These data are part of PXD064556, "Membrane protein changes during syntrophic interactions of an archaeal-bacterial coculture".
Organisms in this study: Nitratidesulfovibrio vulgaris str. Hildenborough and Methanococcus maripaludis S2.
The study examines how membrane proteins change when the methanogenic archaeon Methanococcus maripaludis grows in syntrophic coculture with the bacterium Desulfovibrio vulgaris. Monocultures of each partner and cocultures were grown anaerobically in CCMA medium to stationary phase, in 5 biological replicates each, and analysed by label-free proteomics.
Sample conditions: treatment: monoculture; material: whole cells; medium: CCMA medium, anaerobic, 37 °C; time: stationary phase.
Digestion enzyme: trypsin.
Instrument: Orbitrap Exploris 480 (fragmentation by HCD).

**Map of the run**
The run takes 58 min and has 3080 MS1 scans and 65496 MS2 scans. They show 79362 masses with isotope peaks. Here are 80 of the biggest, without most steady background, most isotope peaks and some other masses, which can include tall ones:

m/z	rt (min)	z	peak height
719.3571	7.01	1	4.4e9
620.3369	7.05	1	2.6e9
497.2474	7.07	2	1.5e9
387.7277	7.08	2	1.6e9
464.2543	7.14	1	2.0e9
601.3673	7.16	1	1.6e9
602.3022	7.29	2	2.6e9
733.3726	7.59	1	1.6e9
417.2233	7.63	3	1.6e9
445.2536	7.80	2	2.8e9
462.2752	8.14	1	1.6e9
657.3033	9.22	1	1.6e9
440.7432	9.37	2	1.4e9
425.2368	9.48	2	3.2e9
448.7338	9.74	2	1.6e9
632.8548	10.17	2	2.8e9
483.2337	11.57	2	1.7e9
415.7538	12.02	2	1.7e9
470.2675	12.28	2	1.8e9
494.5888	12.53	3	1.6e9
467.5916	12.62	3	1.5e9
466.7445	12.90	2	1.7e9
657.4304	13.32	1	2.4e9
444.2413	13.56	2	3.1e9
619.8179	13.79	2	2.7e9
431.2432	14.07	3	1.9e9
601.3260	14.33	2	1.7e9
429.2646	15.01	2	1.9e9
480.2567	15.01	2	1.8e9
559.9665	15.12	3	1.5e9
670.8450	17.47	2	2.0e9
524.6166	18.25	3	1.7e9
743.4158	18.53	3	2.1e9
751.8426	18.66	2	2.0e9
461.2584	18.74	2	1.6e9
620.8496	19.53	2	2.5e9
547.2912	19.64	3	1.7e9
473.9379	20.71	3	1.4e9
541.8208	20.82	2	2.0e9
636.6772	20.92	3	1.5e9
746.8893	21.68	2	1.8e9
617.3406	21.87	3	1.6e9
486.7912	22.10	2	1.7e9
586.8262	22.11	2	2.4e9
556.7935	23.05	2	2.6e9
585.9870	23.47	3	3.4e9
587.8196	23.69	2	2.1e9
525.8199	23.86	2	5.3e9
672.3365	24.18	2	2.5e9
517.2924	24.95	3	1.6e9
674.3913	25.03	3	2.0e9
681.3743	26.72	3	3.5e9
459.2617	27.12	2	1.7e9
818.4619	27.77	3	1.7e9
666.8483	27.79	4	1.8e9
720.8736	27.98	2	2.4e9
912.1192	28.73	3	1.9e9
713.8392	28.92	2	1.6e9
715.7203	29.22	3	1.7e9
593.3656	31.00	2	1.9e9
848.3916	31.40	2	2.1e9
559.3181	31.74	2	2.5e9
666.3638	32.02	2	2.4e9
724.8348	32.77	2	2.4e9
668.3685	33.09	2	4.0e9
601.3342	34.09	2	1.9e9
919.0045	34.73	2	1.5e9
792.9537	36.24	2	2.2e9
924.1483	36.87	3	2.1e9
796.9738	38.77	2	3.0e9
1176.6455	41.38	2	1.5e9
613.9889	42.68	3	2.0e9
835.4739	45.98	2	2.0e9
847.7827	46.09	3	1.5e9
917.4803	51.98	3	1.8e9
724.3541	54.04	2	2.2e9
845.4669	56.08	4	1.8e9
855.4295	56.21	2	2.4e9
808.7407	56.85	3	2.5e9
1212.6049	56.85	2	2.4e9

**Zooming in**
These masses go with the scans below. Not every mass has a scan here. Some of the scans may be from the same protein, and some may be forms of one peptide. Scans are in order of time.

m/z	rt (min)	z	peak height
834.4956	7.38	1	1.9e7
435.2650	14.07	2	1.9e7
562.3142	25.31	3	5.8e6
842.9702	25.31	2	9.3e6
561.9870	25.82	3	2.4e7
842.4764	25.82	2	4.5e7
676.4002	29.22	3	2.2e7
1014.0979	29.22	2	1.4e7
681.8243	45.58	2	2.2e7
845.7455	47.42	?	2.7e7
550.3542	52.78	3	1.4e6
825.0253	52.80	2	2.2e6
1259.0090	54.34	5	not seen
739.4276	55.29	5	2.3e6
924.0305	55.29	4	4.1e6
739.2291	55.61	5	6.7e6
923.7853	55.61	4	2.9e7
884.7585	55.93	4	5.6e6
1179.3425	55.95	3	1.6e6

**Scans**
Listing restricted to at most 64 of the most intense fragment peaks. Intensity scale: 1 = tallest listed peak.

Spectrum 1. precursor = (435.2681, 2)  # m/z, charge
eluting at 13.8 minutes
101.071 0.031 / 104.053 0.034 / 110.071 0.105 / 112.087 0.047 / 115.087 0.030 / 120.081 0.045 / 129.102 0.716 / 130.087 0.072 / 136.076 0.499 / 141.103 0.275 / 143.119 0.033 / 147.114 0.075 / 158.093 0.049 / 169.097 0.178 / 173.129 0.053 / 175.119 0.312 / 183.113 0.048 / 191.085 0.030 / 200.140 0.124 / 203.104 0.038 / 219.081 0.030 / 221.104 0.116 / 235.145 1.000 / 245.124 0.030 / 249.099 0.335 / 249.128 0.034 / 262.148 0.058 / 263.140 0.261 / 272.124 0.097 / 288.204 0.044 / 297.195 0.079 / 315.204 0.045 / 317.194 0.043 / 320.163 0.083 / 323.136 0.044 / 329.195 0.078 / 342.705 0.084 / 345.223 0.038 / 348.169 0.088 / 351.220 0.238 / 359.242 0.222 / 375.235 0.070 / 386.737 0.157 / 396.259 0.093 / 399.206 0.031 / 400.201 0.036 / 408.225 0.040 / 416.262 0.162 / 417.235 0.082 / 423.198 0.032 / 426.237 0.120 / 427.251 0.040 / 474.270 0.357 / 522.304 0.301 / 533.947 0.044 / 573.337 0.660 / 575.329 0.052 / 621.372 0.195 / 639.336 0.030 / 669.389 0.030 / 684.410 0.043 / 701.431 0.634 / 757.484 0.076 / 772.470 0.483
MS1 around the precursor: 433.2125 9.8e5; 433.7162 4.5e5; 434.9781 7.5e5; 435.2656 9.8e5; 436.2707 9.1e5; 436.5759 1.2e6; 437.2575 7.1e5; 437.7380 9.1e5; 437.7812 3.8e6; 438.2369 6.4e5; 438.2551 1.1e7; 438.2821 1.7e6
Match: unknown

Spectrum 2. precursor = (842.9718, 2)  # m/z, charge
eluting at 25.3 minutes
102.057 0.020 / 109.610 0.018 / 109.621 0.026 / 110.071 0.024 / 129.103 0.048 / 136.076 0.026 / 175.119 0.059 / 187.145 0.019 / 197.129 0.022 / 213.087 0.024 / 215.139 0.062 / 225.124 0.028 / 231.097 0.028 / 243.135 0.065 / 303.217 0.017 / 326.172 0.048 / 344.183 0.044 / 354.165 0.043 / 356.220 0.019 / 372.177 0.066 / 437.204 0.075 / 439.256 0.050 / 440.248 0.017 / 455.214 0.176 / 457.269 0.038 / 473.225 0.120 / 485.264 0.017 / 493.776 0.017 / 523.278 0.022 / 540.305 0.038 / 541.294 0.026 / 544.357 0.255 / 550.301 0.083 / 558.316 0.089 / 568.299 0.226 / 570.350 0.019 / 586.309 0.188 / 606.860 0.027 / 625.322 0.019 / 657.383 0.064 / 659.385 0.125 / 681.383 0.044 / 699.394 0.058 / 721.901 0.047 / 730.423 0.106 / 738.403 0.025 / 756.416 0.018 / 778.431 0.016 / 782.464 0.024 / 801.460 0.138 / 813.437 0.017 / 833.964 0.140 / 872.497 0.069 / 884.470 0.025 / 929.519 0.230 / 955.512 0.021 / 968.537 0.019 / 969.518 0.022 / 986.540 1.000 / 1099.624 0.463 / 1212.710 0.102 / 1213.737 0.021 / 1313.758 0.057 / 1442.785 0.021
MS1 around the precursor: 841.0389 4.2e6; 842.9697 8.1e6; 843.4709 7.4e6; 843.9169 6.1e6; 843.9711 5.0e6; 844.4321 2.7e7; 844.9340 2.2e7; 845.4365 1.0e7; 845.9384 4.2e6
Match: ELETLIGGAAAN(deam)GAIKR
Confidence in the match: 99%
Protein: H(2)-forming methylenetetrahydromethanopterin dehydrogenase related protein (hmdII, Q6LWJ3)
Peak assignments:
- 102.06: a1
- 175.12: y1
- 213.09: internal-ET-H2O
- 215.14: a2
- 225.12: b2-H2O
- 231.10: internal-ET
- 243.14: b2
- 303.22: y2
- 344.18: a3
- 354.17: b3-H2O
- 372.18: b3
- 455.21: b4-H2O
- 457.27: internal-LETL
- 473.23: b4
- 485.26: y11-NH3 2+
- 493.78: y11 2+
- 544.36: y5
- 558.32: a5
- 568.30: b5-H2O
- 586.31: b5
- 606.86: y13 2+
- 657.38: y14 2+
- 659.39: y6
- 681.38: b6-H2O
- 699.39: b6
- 721.90: y15 2+
- 730.42: y7
- 738.40: b7-H2O
- 756.42: b7
- 801.46: y8
- 813.44: b8
- 833.96: precursor-H2O 2+
- 872.50: y9
- 884.47: b9
- 929.52: y10
- 955.51: b10
- 969.52: y11-NH3
- 986.54: y11
- 1099.62: y12
- 1212.71: y13
- 1313.76: y14

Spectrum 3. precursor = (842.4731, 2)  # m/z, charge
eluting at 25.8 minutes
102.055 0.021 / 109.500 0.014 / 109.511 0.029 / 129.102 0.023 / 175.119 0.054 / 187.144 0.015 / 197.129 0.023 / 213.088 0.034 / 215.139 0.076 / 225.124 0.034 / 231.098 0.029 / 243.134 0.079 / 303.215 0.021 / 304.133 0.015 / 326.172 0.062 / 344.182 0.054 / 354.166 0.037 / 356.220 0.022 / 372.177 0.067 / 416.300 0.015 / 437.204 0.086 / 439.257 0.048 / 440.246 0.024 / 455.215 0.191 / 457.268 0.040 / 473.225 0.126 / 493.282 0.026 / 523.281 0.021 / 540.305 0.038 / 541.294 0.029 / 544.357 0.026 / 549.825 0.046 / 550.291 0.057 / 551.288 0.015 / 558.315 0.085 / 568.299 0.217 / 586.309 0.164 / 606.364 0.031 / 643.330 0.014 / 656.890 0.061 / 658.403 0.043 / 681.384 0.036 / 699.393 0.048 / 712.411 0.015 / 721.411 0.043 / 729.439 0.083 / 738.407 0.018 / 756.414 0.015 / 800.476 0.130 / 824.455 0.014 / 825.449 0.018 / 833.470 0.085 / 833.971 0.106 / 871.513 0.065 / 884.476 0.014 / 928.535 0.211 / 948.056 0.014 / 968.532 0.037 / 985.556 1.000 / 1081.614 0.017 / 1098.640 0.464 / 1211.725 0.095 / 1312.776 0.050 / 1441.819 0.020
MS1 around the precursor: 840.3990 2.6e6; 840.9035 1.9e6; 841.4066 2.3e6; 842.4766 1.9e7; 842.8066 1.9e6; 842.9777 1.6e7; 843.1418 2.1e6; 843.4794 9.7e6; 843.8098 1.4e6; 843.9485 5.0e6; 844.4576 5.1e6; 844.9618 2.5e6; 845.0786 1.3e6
Compared with scan 2, the neutral mass is about 1.00 Da lighter. Recurring here: scan 2's b4, b5, b6, b7, b9, y1, y2 and y5. Shifted by that mass: that scan's y6 to 658.40, y7 to 729.44, y8 to 800.48, y9 to 871.51, y10 to 928.54.
Match: ELETLIGGAAANGAIKR
Confidence in the match: 99%
Protein: H(2)-forming methylenetetrahydromethanopterin dehydrogenase related protein (hmdII, Q6LWJ3)
Peak assignments:
- 102.06: a1
- 175.12: y1
- 213.09: internal-ET-H2O
- 215.14: a2
- 225.12: b2-H2O
- 231.10: internal-ET
- 243.13: b2
- 303.22: y2
- 344.18: a3
- 354.17: b3-H2O
- 372.18: b3
- 416.30: y3
- 455.22: b4-H2O
- 457.27: internal-LETL
- 473.23: b4
- 493.28: y11 2+
- 544.36: y5
- 549.83: y12 2+
- 558.32: a5
- 568.30: b5-H2O
- 586.31: b5
- 606.36: y13 2+
- 656.89: y14 2+
- 658.40: y6
- 681.38: b6-H2O
- 699.39: b6
- 712.41: y7-NH3
- 721.41: y15 2+
- 729.44: y7
- 738.41: b7-H2O
- 756.41: b7
- 800.48: y8
- 833.47: precursor-H2O 2+
- 833.97: precursor-H2O 2+ isotope
- 871.51: y9
- 884.48: b9
- 928.54: y10
- 968.53: y11-NH3
- 985.56: y11
- 1081.61: y12-NH3
- 1098.64: y12
- 1211.73: y13
- 1312.78: y14
- 1441.82: y15

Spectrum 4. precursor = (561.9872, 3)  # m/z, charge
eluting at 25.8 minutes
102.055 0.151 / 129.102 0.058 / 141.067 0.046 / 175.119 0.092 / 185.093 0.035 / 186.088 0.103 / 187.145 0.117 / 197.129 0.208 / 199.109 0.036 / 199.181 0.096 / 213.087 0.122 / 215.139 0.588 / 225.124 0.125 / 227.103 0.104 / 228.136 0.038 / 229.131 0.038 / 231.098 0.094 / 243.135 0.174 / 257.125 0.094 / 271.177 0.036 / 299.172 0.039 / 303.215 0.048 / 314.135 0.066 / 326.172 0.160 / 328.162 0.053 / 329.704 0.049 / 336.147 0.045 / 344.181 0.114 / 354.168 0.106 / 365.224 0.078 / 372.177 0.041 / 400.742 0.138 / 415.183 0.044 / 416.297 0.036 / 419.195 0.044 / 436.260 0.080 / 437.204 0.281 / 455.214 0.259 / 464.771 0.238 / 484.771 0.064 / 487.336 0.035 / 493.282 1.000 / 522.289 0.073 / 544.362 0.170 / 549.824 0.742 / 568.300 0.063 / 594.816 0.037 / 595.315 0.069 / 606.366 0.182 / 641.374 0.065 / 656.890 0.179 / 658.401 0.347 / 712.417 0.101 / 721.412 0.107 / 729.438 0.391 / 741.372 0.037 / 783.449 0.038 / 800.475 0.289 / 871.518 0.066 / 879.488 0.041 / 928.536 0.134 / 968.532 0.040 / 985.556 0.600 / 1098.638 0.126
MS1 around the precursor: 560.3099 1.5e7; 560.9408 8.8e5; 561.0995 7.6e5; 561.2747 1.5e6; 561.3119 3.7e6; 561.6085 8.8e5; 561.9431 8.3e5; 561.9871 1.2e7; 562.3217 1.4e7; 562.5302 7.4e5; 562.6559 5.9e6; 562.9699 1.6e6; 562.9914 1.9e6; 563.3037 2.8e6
Same neutral mass as scan 3, in a different charge state and at about the same time. Recurring here: scan 3's y10, y11, y11 2+, y12, y12 2+, y13 2+, y14 2+ and y15 2+.
Match: ELETLIGGAAANGAIKR
Confidence in the match: 99%
Protein: H(2)-forming methylenetetrahydromethanopterin dehydrogenase related protein (hmdII, Q6LWJ3)
Peak assignments:
- 102.06: a1
- 175.12: y1
- 186.09: internal-AN
- 213.09: internal-ET-H2O
- 215.14: a2
- 225.12: b2-H2O
- 228.14: internal-IGG
- 231.10: internal-ET
- 243.14: b2
- 257.13: internal-AAN
- 299.17: internal-IGGA
- 303.22: y2
- 328.16: internal-AAAN
- 329.70: y6 2+
- 344.18: a3
- 354.17: b3-H2O
- 365.22: y7 2+
- 372.18: b3
- 400.74: y8 2+
- 416.30: y3
- 436.26: y9 2+
- 455.21: b4-H2O
- 464.77: y10 2+
- 484.77: y11-NH3 2+
- 487.34: y4
- 493.28: y11 2+
- 544.36: y5
- 549.82: y12 2+
- 568.30: b5-H2O
- 606.37: y13 2+
- 641.37: y6-NH3
- 656.89: y14 2+
- 658.40: y6
- 712.42: y7-NH3
- 721.41: y15 2+
- 729.44: y7
- 783.45: y8-NH3
- 800.48: y8
- 871.52: y9
- 928.54: y10
- 968.53: y11-NH3
- 985.56: y11
- 1098.64: y12

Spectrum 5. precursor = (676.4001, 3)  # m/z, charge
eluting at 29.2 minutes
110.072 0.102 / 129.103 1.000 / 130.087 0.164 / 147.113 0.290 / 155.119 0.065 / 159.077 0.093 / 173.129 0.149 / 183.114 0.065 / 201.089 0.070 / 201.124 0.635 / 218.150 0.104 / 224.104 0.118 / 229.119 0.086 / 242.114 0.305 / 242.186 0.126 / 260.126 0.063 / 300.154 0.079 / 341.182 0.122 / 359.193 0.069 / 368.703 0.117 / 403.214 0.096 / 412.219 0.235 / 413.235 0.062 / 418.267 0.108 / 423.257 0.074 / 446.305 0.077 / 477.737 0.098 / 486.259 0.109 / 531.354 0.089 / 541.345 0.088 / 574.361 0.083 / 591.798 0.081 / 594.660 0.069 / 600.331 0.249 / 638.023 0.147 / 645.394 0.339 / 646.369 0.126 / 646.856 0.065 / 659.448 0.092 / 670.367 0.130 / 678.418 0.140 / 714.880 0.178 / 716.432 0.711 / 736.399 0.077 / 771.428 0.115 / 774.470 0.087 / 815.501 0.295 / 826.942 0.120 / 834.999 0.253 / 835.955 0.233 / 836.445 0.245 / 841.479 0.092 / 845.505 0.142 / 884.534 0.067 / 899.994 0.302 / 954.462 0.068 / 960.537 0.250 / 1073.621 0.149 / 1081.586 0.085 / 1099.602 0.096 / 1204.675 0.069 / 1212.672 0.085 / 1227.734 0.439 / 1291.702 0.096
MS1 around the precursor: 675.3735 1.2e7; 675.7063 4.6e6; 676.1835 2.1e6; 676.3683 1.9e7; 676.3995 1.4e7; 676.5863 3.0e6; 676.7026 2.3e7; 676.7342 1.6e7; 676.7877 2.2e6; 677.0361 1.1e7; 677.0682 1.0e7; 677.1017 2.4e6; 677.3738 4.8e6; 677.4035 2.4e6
Match: ASTVAEIKPTTLVAAQSLVK
Confidence in the match: 99%
Protein: H(2)-forming methylenetetrahydromethanopterin dehydrogenase related protein (hmdII, Q6LWJ3)
Peak assignments:
- 129.10: y1-H2O
- 130.09: y1-NH3
- 147.11: y1
- 159.08: b2
- 242.11: b3-H2O
- 260.13: b3
- 300.15: internal-VAE
- 341.18: b4-H2O
- 359.19: b4
- 412.22: b5-H2O
- 574.36: y5
- 645.39: y6
- 678.42: y13 2+
- 716.43: y7
- 815.50: y8
- 835.00: y16 2+
- 884.53: y17 2+
- 1081.59: b11-H2O
- 1099.60: b11
- 1227.73: y12
Apparently also in the isolation window: DIKELHSMLDADKLSLAK (3+), giving y2 218.15, b2 229.12, y4 418.27, b4 486.26, y5 531.35, y6 659.45, b6 736.40, y7 774.47, y8 845.51, y9 960.54, y10 1073.62, y12 1291.70

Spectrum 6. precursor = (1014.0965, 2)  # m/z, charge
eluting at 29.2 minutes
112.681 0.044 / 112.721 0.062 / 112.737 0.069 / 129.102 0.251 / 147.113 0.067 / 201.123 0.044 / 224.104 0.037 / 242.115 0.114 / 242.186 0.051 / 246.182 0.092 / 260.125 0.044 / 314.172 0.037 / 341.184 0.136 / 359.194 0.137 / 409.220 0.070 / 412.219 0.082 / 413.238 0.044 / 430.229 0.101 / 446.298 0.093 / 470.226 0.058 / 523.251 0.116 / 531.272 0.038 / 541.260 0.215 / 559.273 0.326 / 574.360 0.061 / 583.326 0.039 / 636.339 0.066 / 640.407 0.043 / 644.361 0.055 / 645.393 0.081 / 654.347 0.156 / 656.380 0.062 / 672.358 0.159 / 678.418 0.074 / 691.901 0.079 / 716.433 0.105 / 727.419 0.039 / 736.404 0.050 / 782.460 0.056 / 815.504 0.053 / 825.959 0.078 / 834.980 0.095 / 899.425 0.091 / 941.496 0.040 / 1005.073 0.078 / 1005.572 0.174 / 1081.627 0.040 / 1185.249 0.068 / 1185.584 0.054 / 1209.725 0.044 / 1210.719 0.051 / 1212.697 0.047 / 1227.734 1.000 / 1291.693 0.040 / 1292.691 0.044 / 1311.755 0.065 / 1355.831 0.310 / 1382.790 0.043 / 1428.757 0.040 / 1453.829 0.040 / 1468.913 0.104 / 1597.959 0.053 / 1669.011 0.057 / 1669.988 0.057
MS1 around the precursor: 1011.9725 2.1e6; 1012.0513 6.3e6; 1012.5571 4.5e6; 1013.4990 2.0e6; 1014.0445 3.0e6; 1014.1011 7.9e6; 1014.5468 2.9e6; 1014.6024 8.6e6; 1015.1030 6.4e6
Same neutral mass as scan 5, at another charge and at about the same time. Shared peaks include that scan's b4, y1, y5, y6, y7, y8, y12 and y13 2+.
Match: ASTVAEIKPTTLVAAQSLVK
Confidence in the match: 99%
Protein: H(2)-forming methylenetetrahydromethanopterin dehydrogenase related protein (hmdII, Q6LWJ3)
Peak assignments:
- 129.10: y1-H2O
- 147.11: y1
- 201.12: internal-TV
- 242.12: b3-H2O
- 242.19: internal-IK
- 246.18: y2
- 260.13: b3
- 314.17: internal-AEI
- 341.18: b4-H2O
- 359.19: b4
- 412.22: b5-H2O
- 413.24: internal-VAEI
- 430.23: b5
- 446.30: y4
- 541.26: b6-H2O
- 559.27: b6
- 574.36: y5
- 644.36: a7
- 645.39: y6
- 654.35: b7-H2O
- 656.38: b13 2+
- 672.36: b7
- 678.42: y13 2+
- 691.90: b14 2+
- 716.43: y7
- 727.42: b15 2+
- 815.50: y8
- 825.96: b17-H2O 2+
- 1005.57: precursor-NH3 2+
- 1209.73: y12-H2O
- 1210.72: y12-H2O isotope
- 1212.70: b12
- 1227.73: y12
- 1311.76: b13
- 1355.83: y13
- 1382.79: b14
- 1453.83: b15
- 1468.91: y14
- 1597.96: y15

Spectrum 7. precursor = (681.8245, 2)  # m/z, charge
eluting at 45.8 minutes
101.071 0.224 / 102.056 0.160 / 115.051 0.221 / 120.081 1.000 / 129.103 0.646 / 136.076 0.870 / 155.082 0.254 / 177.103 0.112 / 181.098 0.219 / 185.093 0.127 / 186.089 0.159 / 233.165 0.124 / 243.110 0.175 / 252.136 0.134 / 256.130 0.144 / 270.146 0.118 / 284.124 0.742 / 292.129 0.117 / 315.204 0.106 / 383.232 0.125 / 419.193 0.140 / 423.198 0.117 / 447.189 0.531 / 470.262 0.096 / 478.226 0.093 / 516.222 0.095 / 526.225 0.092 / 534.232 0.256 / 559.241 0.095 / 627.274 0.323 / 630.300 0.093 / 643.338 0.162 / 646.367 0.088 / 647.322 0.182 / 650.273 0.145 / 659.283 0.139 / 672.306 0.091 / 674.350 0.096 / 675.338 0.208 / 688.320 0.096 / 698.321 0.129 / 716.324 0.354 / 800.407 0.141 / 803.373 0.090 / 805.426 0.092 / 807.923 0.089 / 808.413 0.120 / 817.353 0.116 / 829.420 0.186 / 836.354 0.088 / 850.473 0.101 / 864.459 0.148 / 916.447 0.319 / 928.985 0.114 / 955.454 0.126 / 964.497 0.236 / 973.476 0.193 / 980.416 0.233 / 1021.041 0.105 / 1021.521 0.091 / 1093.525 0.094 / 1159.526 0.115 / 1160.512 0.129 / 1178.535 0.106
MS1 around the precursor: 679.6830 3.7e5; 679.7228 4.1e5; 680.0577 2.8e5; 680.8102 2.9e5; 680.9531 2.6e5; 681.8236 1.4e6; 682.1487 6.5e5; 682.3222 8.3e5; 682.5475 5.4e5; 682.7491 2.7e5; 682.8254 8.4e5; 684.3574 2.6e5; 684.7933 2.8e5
Match: not identified

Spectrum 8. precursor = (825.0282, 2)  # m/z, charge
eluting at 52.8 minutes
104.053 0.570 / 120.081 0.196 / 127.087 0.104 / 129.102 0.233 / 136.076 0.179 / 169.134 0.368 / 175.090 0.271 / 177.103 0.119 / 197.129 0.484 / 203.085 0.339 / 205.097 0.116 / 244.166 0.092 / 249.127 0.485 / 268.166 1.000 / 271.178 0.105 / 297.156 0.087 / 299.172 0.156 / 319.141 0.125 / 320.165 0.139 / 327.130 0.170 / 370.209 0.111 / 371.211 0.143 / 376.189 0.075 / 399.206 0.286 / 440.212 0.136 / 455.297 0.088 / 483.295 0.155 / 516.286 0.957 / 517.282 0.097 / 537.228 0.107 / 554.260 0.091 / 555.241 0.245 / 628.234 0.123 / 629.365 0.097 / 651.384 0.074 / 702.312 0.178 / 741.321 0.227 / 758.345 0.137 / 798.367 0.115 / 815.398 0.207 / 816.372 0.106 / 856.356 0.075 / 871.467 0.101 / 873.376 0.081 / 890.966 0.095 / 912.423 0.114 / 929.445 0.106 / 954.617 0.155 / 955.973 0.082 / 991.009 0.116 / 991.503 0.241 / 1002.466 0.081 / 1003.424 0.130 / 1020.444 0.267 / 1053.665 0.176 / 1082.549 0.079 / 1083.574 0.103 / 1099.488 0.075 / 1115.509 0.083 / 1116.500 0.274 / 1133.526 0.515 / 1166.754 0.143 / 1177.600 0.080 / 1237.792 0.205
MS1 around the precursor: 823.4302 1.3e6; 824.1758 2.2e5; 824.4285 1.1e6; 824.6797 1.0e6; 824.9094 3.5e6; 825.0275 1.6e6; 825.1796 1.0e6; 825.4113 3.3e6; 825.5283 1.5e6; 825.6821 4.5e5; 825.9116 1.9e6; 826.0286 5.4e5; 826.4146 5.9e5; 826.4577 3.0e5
Match: GGALLALVEGVLLKAPK
Confidence in the match: 90%
Protein: DNA polymerase II large subunit (polC, Q6M191)
Peak assignments:
- 129.10: y1-H2O
- 244.17: y2
- 271.18: a4
- 299.17: b4
- 455.30: a6
- 483.30: b6
- 1053.67: y10
- 1166.75: y11
- 1237.79: y12

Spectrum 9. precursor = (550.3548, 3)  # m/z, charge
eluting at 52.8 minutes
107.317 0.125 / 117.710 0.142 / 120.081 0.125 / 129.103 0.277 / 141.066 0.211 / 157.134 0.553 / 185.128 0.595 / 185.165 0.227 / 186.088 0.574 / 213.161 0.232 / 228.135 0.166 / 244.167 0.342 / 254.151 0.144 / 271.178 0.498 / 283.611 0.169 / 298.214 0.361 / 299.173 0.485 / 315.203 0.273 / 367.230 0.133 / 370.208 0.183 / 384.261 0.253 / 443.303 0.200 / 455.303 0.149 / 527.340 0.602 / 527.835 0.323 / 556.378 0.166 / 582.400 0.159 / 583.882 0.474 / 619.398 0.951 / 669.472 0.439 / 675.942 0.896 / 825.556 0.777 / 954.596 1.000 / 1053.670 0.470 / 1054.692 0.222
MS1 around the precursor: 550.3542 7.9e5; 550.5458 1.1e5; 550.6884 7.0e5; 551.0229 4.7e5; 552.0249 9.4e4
Same neutral mass as scan 8, in a different charge state and at about the same time. The peaks in common include that scan's b4, y2 and y10.
Match: GGALLALVEGVLLKAPK
Confidence in the match: 99%
Protein: DNA polymerase II large subunit (polC, Q6M191)
Peak assignments:
- 129.10: y1-H2O
- 157.13: internal-AL-CO
- 185.13: internal-AL
- 185.17: internal-LV-CO
- 186.09: b3
- 213.16: internal-LV
- 244.17: y2
- 271.18: a4
- 298.21: internal-ALL
- 299.17: b4
- 315.20: y3
- 443.30: y4
- 527.34: y10 2+
- 556.38: y5
- 583.88: y11 2+
- 619.40: y12 2+
- 669.47: y6
- 675.94: y13 2+
- 825.56: y8
- 954.60: y9
- 1053.67: y10

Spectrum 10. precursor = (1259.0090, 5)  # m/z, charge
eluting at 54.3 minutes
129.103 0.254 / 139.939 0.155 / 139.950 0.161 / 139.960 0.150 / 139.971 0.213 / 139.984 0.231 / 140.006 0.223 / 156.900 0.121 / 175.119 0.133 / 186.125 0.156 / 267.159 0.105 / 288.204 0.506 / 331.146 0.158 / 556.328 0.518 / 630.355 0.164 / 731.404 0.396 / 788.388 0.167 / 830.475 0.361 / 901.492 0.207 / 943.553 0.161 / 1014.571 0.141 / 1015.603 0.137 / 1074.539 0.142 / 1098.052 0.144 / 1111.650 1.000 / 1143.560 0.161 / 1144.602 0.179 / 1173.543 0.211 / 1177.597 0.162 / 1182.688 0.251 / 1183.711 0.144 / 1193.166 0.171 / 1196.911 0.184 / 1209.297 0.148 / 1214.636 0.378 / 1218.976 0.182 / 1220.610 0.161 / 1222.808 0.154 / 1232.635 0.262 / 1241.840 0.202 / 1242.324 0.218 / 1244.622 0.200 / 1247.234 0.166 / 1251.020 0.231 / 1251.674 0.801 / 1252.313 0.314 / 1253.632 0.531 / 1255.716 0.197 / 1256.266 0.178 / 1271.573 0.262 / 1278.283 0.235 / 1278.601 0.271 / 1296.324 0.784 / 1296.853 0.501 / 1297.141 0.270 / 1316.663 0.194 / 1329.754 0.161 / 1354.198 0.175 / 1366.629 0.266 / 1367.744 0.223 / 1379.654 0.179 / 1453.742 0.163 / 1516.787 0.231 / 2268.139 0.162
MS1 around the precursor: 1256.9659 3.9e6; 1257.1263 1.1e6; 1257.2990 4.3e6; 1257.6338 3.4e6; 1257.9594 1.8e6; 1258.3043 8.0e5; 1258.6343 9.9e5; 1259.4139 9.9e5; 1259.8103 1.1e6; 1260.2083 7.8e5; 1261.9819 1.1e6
Match: unassigned

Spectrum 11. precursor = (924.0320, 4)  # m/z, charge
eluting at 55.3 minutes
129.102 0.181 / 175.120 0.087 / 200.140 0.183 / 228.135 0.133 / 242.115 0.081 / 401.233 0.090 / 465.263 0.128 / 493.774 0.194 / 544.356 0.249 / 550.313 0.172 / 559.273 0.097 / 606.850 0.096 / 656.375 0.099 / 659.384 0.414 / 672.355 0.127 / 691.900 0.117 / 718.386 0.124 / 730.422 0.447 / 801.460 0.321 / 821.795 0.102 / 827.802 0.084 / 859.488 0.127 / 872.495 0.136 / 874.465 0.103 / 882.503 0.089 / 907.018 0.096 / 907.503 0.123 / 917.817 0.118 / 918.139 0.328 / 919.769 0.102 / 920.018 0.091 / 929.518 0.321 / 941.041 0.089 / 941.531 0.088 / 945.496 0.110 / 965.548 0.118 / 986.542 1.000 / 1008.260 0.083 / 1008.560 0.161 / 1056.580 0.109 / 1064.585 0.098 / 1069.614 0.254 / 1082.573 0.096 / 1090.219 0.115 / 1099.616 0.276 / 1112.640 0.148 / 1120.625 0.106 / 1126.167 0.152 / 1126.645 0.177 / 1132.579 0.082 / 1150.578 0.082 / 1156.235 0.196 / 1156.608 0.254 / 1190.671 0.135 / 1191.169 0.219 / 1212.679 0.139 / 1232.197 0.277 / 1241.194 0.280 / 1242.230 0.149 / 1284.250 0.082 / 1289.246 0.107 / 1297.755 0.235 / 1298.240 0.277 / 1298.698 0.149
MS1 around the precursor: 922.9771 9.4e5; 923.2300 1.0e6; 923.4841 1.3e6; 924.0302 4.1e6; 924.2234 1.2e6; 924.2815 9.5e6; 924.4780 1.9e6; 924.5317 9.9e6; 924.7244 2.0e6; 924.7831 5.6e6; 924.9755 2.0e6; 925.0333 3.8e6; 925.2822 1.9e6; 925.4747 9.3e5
Compared with scan 2, this peptide measures about 2008.17 Da heavier. Shared peaks include scan 2's y5, y6, y7, y8, y9, y10, y11 and y11 2+.
Match: ASTVAEIKPTTLVAAQSLVKELETLIGGAAAN(deam)GAIKR
Confidence in the match: 98%
Protein: H(2)-forming methylenetetrahydromethanopterin dehydrogenase related protein (hmdII, Q6LWJ3)
Peak assignments:
- 175.12: y1
- 200.14: y3-NH3 2+
- 228.14: internal-IGG
- 242.12: b3-H2O
- 401.23: y8 2+
- 465.26: y10 2+
- 493.77: y11 2+
- 544.36: y5
- 550.31: b11 2+
- 559.27: b6
- 606.85: b12 2+
- 656.38: b13 2+
- 659.38: y6
- 672.36: b7
- 691.90: b14 2+
- 730.42: y7
- 801.46: y8
- 827.80: b24 3+
- 872.50: y9
- 882.50: b18-H2O 2+
- 907.02: y18 2+
- 919.77: precursor-NH3 4+
- 920.02: precursor-NH3 4+ isotope
- 929.52: y10
- 941.04: b19 2+
- 986.54: y11
- 1069.61: b21 2+
- 1082.57: b11-NH3
- 1099.62: b11
- 1120.63: y22 2+
- 1126.17: b22 2+
- 1190.67: b23 2+
- 1191.17: b23 2+ isotope
- 1212.68: b12
- 1232.20: b24-H2O 2+
- 1241.19: b24 2+
- 1289.25: b25-NH3 2+
- 1297.76: b25 2+

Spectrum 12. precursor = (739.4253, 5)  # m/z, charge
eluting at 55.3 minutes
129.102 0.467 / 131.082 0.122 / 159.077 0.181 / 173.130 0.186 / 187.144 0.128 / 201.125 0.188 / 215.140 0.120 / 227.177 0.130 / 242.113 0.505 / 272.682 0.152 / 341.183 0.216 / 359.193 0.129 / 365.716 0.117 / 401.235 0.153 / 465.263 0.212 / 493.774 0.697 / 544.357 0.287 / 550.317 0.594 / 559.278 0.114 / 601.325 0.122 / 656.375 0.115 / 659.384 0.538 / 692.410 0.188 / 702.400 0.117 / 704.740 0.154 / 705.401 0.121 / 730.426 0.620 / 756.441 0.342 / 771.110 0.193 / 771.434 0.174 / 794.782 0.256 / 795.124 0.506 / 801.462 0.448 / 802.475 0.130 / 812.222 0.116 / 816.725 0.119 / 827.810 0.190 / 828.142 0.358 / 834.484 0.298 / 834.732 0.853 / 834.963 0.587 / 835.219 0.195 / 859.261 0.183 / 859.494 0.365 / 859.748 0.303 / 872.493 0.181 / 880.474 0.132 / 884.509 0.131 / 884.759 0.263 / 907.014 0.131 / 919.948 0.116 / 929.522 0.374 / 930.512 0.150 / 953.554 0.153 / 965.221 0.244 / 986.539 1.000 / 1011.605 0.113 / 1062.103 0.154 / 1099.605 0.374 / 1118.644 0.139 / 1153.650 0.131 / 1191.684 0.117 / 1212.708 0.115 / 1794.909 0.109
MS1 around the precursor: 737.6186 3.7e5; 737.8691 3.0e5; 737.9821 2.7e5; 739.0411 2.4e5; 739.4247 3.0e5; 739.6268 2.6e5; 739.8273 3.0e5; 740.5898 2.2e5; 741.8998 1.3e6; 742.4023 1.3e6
The same neutral mass as scan 11, in a different charge state and at about the same time. Shared peaks include scan 11's y8, y8 2+, y9, y10, y10 2+, y11, y11 2+ and y18 2+.
Match: ASTVAEIKPTTLVAAQSLVKELETLIGGAAAN(deam)GAIKR
Confidence in the match: 99%
Protein: H(2)-forming methylenetetrahydromethanopterin dehydrogenase related protein (hmdII, Q6LWJ3)
Peak assignments:
- 131.08: a2
- 159.08: b2
- 173.13: internal-TV-CO
- 187.14: internal-TL-CO
- 201.13: internal-TV
- 215.14: internal-TL
- 227.18: internal-LI
- 242.11: b3-H2O
- 272.68: y5 2+
- 341.18: b4-H2O
- 359.19: b4
- 365.72: y7 2+
- 401.24: y8 2+
- 465.26: y10 2+
- 493.77: y11 2+
- 544.36: y5
- 550.32: y12 2+
- 559.28: b6
- 656.38: b13 2+
- 659.38: y6
- 704.74: y21 3+
- 730.43: y7
- 771.11: y23 3+
- 794.78: y24 3+
- 795.12: y24 3+ isotope
- 801.46: y8
- 827.81: b24 3+
- 828.14: b24 3+ isotope
- 834.96: b17 2+
- 872.49: y9
- 880.47: b9-NH3
- 907.01: y18 2+
- 929.52: y10
- 965.22: y29 3+
- 986.54: y11
- 1099.61: b11
- 1191.68: y24 2+

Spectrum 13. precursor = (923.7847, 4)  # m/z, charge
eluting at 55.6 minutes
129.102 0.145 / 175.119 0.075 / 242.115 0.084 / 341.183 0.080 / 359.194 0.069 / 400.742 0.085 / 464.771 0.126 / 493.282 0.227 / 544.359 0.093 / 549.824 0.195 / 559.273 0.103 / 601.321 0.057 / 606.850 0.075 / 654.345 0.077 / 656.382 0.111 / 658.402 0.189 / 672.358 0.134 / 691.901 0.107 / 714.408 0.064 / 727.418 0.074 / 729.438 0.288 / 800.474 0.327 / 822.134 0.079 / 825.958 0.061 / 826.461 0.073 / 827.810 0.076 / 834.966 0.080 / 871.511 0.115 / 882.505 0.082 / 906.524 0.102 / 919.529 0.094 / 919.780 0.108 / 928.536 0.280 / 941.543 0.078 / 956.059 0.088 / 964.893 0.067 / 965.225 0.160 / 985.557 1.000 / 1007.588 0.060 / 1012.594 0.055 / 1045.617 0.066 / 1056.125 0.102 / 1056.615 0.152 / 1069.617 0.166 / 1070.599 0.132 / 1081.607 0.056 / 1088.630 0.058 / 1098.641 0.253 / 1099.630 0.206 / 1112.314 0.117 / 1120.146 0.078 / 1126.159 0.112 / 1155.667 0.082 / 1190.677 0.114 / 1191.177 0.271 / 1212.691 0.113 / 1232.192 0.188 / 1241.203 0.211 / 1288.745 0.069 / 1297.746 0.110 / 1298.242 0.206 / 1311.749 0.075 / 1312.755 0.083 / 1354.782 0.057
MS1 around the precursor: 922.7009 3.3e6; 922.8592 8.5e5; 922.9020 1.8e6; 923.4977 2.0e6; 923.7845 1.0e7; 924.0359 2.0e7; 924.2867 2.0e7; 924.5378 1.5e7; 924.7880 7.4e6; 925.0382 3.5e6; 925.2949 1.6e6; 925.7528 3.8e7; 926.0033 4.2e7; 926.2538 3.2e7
Against scan 12, this peptide measures about 0.98 Da lighter. Recurring here: that scan's b4, b6, b13 2+, b17 2+, b24 3+ and y5. Moved by the same mass, divided by the ion's charge: that scan's y6 to 658.40, y7 to 729.44, y8 to 800.47, y8 2+ to 400.74, y9 to 871.51.
Match: ASTVAEIKPTTLVAAQSLVKELETLIGGAAANGAIKR
Confidence in the match: 99%
Protein: H(2)-forming methylenetetrahydromethanopterin dehydrogenase related protein (hmdII, Q6LWJ3)
Peak assignments:
- 175.12: y1
- 242.12: b3-H2O
- 341.18: b4-H2O
- 359.19: b4
- 400.74: y8 2+
- 464.77: y10 2+
- 493.28: y11 2+
- 544.36: y5
- 549.82: y12 2+
- 559.27: b6
- 606.85: b12 2+
- 654.35: b7-H2O
- 656.38: b13 2+
- 658.40: y6
- 672.36: b7
- 691.90: b14 2+
- 727.42: b15 2+
- 729.44: y7
- 800.47: y8
- 825.96: b17-H2O 2+
- 826.46: b17-NH3 2+
- 827.81: b24 3+
- 834.97: b17 2+
- 871.51: y9
- 882.51: b18-H2O 2+
- 906.52: y18 2+
- 919.53: precursor-NH3 4+
- 919.78: precursor-NH3 4+ isotope
- 928.54: y10
- 956.06: y19 2+
- 964.89: b29 3+
- 965.23: b29 3+ isotope
- 985.56: y11
- 1007.59: y30 3+
- 1012.59: y20 2+
- 1056.13: y21 2+
- 1069.62: b21 2+
- 1098.64: y12
- 1120.15: y22 2+
- 1126.16: b22 2+
- 1155.67: y23 2+
- 1190.68: b23 2+
- 1191.18: y24 2+
- 1212.69: b12
- 1232.19: b24-H2O 2+
- 1241.20: b24 2+
- 1288.75: b25-H2O 2+
- 1297.75: b25 2+
- 1298.24: b25 2+ isotope
- 1311.75: b13
- 1312.76: b13 isotope

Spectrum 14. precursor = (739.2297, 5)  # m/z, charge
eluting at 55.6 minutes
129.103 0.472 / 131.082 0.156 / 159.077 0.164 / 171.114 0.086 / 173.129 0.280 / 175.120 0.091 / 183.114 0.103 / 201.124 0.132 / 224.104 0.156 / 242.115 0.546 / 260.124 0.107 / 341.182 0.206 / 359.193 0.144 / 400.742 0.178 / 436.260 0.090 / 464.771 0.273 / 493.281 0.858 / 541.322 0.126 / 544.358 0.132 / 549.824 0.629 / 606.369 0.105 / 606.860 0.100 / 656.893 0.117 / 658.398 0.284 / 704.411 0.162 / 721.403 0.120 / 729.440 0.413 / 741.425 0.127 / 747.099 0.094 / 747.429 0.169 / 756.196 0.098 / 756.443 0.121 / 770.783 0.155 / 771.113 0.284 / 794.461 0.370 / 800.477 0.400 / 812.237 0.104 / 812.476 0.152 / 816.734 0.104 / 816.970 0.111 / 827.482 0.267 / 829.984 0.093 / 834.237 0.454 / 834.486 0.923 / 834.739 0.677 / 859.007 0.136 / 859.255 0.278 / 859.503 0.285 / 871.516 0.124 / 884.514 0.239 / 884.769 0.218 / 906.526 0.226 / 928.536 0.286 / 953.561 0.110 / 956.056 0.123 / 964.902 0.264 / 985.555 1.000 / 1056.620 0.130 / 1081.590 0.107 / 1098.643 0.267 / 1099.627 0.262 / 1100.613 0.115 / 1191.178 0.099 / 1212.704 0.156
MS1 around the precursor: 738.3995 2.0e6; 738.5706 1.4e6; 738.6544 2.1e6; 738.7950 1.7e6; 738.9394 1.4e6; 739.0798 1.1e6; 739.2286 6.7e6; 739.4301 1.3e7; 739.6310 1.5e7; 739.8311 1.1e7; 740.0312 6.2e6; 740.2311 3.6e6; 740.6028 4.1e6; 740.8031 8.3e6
Same neutral mass as scan 13, in a different charge state and at about the same time. Shared peaks include scan 13's y10 2+, y11, y11 2+, y12, y12 2+, y18 2+, y19 2+ and y24 2+.
Match: ASTVAEIKPTTLVAAQSLVKELETLIGGAAANGAIKR
Confidence in the match: 99%
Protein: H(2)-forming methylenetetrahydromethanopterin dehydrogenase related protein (hmdII, Q6LWJ3)
Peak assignments:
- 131.08: a2
- 159.08: b2
- 171.11: internal-VA
- 173.13: internal-TV-CO
- 175.12: y1
- 183.11: internal-TV-H2O
- 201.12: internal-TV
- 242.12: b3-H2O
- 260.12: b3
- 341.18: b4-H2O
- 359.19: b4
- 400.74: y8 2+
- 436.26: y9 2+
- 464.77: y10 2+
- 493.28: y11 2+
- 544.36: y5
- 549.82: y12 2+
- 606.37: y13 2+
- 656.89: y14 2+
- 658.40: y6
- 704.41: y21 3+
- 721.40: y15 2+
- 729.44: y7
- 747.10: y22 3+
- 747.43: y22 3+ isotope
- 770.78: y23 3+
- 771.11: y23 3+ isotope
- 794.46: y24 3+
- 800.48: y8
- 827.48: y25 3+
- 871.52: y9
- 906.53: y18 2+
- 928.54: y10
- 956.06: y19 2+
- 964.90: y29 3+
- 985.56: y11
- 1081.59: b11-H2O
- 1098.64: y12
- 1191.18: y24 2+

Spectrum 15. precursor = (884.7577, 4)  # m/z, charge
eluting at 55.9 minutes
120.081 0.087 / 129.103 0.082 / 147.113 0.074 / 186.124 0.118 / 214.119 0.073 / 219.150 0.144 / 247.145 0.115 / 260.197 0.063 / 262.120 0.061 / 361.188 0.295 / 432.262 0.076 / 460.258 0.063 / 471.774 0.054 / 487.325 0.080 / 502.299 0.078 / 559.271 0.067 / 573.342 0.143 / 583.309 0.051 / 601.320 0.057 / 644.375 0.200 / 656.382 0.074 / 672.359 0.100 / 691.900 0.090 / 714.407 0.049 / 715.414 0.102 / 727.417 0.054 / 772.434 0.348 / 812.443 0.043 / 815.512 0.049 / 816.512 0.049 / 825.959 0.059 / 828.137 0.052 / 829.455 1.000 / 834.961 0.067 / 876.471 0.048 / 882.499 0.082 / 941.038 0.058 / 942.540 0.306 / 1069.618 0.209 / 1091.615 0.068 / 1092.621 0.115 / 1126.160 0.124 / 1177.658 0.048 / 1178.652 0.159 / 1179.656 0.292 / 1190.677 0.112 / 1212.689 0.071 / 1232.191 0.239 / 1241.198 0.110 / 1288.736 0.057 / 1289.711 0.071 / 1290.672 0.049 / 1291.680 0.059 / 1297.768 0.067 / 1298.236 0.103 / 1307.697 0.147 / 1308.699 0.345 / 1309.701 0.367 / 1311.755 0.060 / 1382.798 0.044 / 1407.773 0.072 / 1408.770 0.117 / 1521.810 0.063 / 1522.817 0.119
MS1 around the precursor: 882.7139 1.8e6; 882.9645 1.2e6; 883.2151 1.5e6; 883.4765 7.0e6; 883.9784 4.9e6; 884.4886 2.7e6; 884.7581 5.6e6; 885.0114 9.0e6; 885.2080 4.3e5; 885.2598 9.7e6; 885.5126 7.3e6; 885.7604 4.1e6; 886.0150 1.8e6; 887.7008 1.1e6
Compared with scan 13, this peptide measures about 156.11 Da lighter. The peaks in common include scan 13's b13 2+, b14 2+, b15 2+, b17 2+, b21 2+, b22 2+, b23 2+ and b24 2+. Moved by the same mass: scan 13's y6 to 502.30 (y5 here), y7 to 573.34 (y6 here), y8 to 644.38 (y7 here), y9 to 715.41 (y8 here), y10 to 772.43 (y9 here).
Match: ASTVAEIKPTTLVAAQSLVKELETLIGGAAANGAIK
Confidence in the match: 99%
Protein: H(2)-forming methylenetetrahydromethanopterin dehydrogenase related protein (hmdII, Q6LWJ3)
Peak assignments:
- 129.10: y1-H2O
- 147.11: y1
- 214.12: internal-AAA
- 260.20: y2
- 471.77: y11 2+
- 502.30: y5
- 559.27: b6
- 573.34: y6
- 644.38: y7
- 656.38: b13 2+
- 672.36: b7
- 691.90: b14 2+
- 715.41: y8
- 727.42: b15 2+
- 772.43: y9
- 825.96: b17-H2O 2+
- 829.46: y10
- 834.96: b17 2+
- 882.50: b18-H2O 2+
- 941.04: b19 2+
- 942.54: y11
- 1069.62: b21 2+
- 1126.16: b22 2+
- 1190.68: b23 2+
- 1212.69: b12
- 1232.19: b24-H2O 2+
- 1241.20: b24 2+
- 1288.74: b25-H2O 2+
- 1311.76: b13
- 1382.80: b14
Apparently also in the isolation window: VFNVESFEDLVNLLK (2+), giving b2 247.15, b3 361.19, b4 460.26, y4 487.33, y10 1177.66

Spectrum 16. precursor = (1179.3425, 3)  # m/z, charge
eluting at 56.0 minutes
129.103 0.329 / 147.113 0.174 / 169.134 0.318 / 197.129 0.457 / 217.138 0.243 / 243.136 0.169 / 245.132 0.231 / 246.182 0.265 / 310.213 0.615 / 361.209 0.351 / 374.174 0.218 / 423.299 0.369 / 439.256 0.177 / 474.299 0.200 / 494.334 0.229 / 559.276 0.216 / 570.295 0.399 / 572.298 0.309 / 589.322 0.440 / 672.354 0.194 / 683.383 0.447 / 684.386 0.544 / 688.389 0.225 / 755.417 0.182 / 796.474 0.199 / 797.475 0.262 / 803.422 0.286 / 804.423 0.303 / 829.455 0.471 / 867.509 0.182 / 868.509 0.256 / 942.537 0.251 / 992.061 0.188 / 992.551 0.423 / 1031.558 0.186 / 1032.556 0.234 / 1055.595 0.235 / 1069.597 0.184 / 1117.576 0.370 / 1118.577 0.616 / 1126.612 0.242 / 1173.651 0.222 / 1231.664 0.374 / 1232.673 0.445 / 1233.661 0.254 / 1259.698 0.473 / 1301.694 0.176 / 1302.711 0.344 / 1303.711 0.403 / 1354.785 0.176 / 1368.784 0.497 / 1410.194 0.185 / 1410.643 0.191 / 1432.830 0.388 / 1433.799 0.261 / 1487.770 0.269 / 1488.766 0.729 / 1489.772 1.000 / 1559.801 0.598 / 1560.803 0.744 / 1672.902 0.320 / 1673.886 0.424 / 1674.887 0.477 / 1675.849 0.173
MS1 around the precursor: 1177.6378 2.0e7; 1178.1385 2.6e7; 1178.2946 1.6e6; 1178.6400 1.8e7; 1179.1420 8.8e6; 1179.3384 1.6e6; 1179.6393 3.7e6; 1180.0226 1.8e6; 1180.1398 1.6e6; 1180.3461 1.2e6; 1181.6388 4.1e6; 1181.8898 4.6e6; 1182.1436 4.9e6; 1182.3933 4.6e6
Same neutral mass as scan 15, in a different charge state and at about the same time. Shared peaks include scan 15's b6, b7, b21 2+, y1, y10 and y11.
Match: ASTVAEIKPTTLVAAQSLVKELETLIGGAAANGAIK
Confidence in the match: 60%
Protein: H(2)-forming methylenetetrahydromethanopterin dehydrogenase related protein (hmdII, Q6LWJ3), if the peptide is right
Peak assignments:
- 129.10: y1-H2O
- 147.11: y1
- 243.14: y5-NH3 2+
- 559.28: b6
- 672.35: b7
- 683.38: b14-NH3 2+
- 755.42: y9-NH3
- 829.46: y10
- 942.54: y11
- 1069.60: b21 2+
- 1173.65: precursor-NH3 3+
- 1232.67: b24-NH3 2+
- 1368.78: y28 2+
- 1432.83: y29 2+

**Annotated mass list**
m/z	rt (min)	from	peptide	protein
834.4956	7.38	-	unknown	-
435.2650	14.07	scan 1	unknown	-
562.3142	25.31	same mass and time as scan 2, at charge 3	ELETLIGGAAAN(deam)GAIKR	hmdII
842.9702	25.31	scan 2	ELETLIGGAAAN(deam)GAIKR	hmdII
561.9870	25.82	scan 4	ELETLIGGAAANGAIKR	hmdII
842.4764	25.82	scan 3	ELETLIGGAAANGAIKR	hmdII
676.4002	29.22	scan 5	ASTVAEIKPTTLVAAQSLVK	hmdII
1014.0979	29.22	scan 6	ASTVAEIKPTTLVAAQSLVK	hmdII
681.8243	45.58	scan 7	unknown	-
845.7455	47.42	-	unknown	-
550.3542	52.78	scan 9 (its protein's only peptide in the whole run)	GGALLALVEGVLLKAPK	polC (rests on one peptide)
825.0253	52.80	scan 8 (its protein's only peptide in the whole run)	GGALLALVEGVLLKAPK	polC (rests on one peptide)
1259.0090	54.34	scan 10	unknown	-
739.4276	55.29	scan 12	ASTVAEIKPTTLVAAQSLVKELETLIGGAAAN(deam)GAIKR	hmdII
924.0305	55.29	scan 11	ASTVAEIKPTTLVAAQSLVKELETLIGGAAAN(deam)GAIKR	hmdII
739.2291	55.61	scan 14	ASTVAEIKPTTLVAAQSLVKELETLIGGAAANGAIKR	hmdII
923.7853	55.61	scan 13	ASTVAEIKPTTLVAAQSLVKELETLIGGAAANGAIKR	hmdII
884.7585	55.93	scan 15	ASTVAEIKPTTLVAAQSLVKELETLIGGAAANGAIK	hmdII
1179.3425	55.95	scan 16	ASTVAEIKPTTLVAAQSLVKELETLIGGAAANGAIK (uncertain)	hmdII, if the peptide is right

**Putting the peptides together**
- Scans 2, 3, 4, 5, 6, 11, 12, 13, 14 and 15: 4 peptides of H(2)-forming methylenetetrahydromethanopterin dehydrogenase related protein (hmdII, Q6LWJ3). These scans cover residues 298-334 of its 341 residues. Scan 16 may belong here too.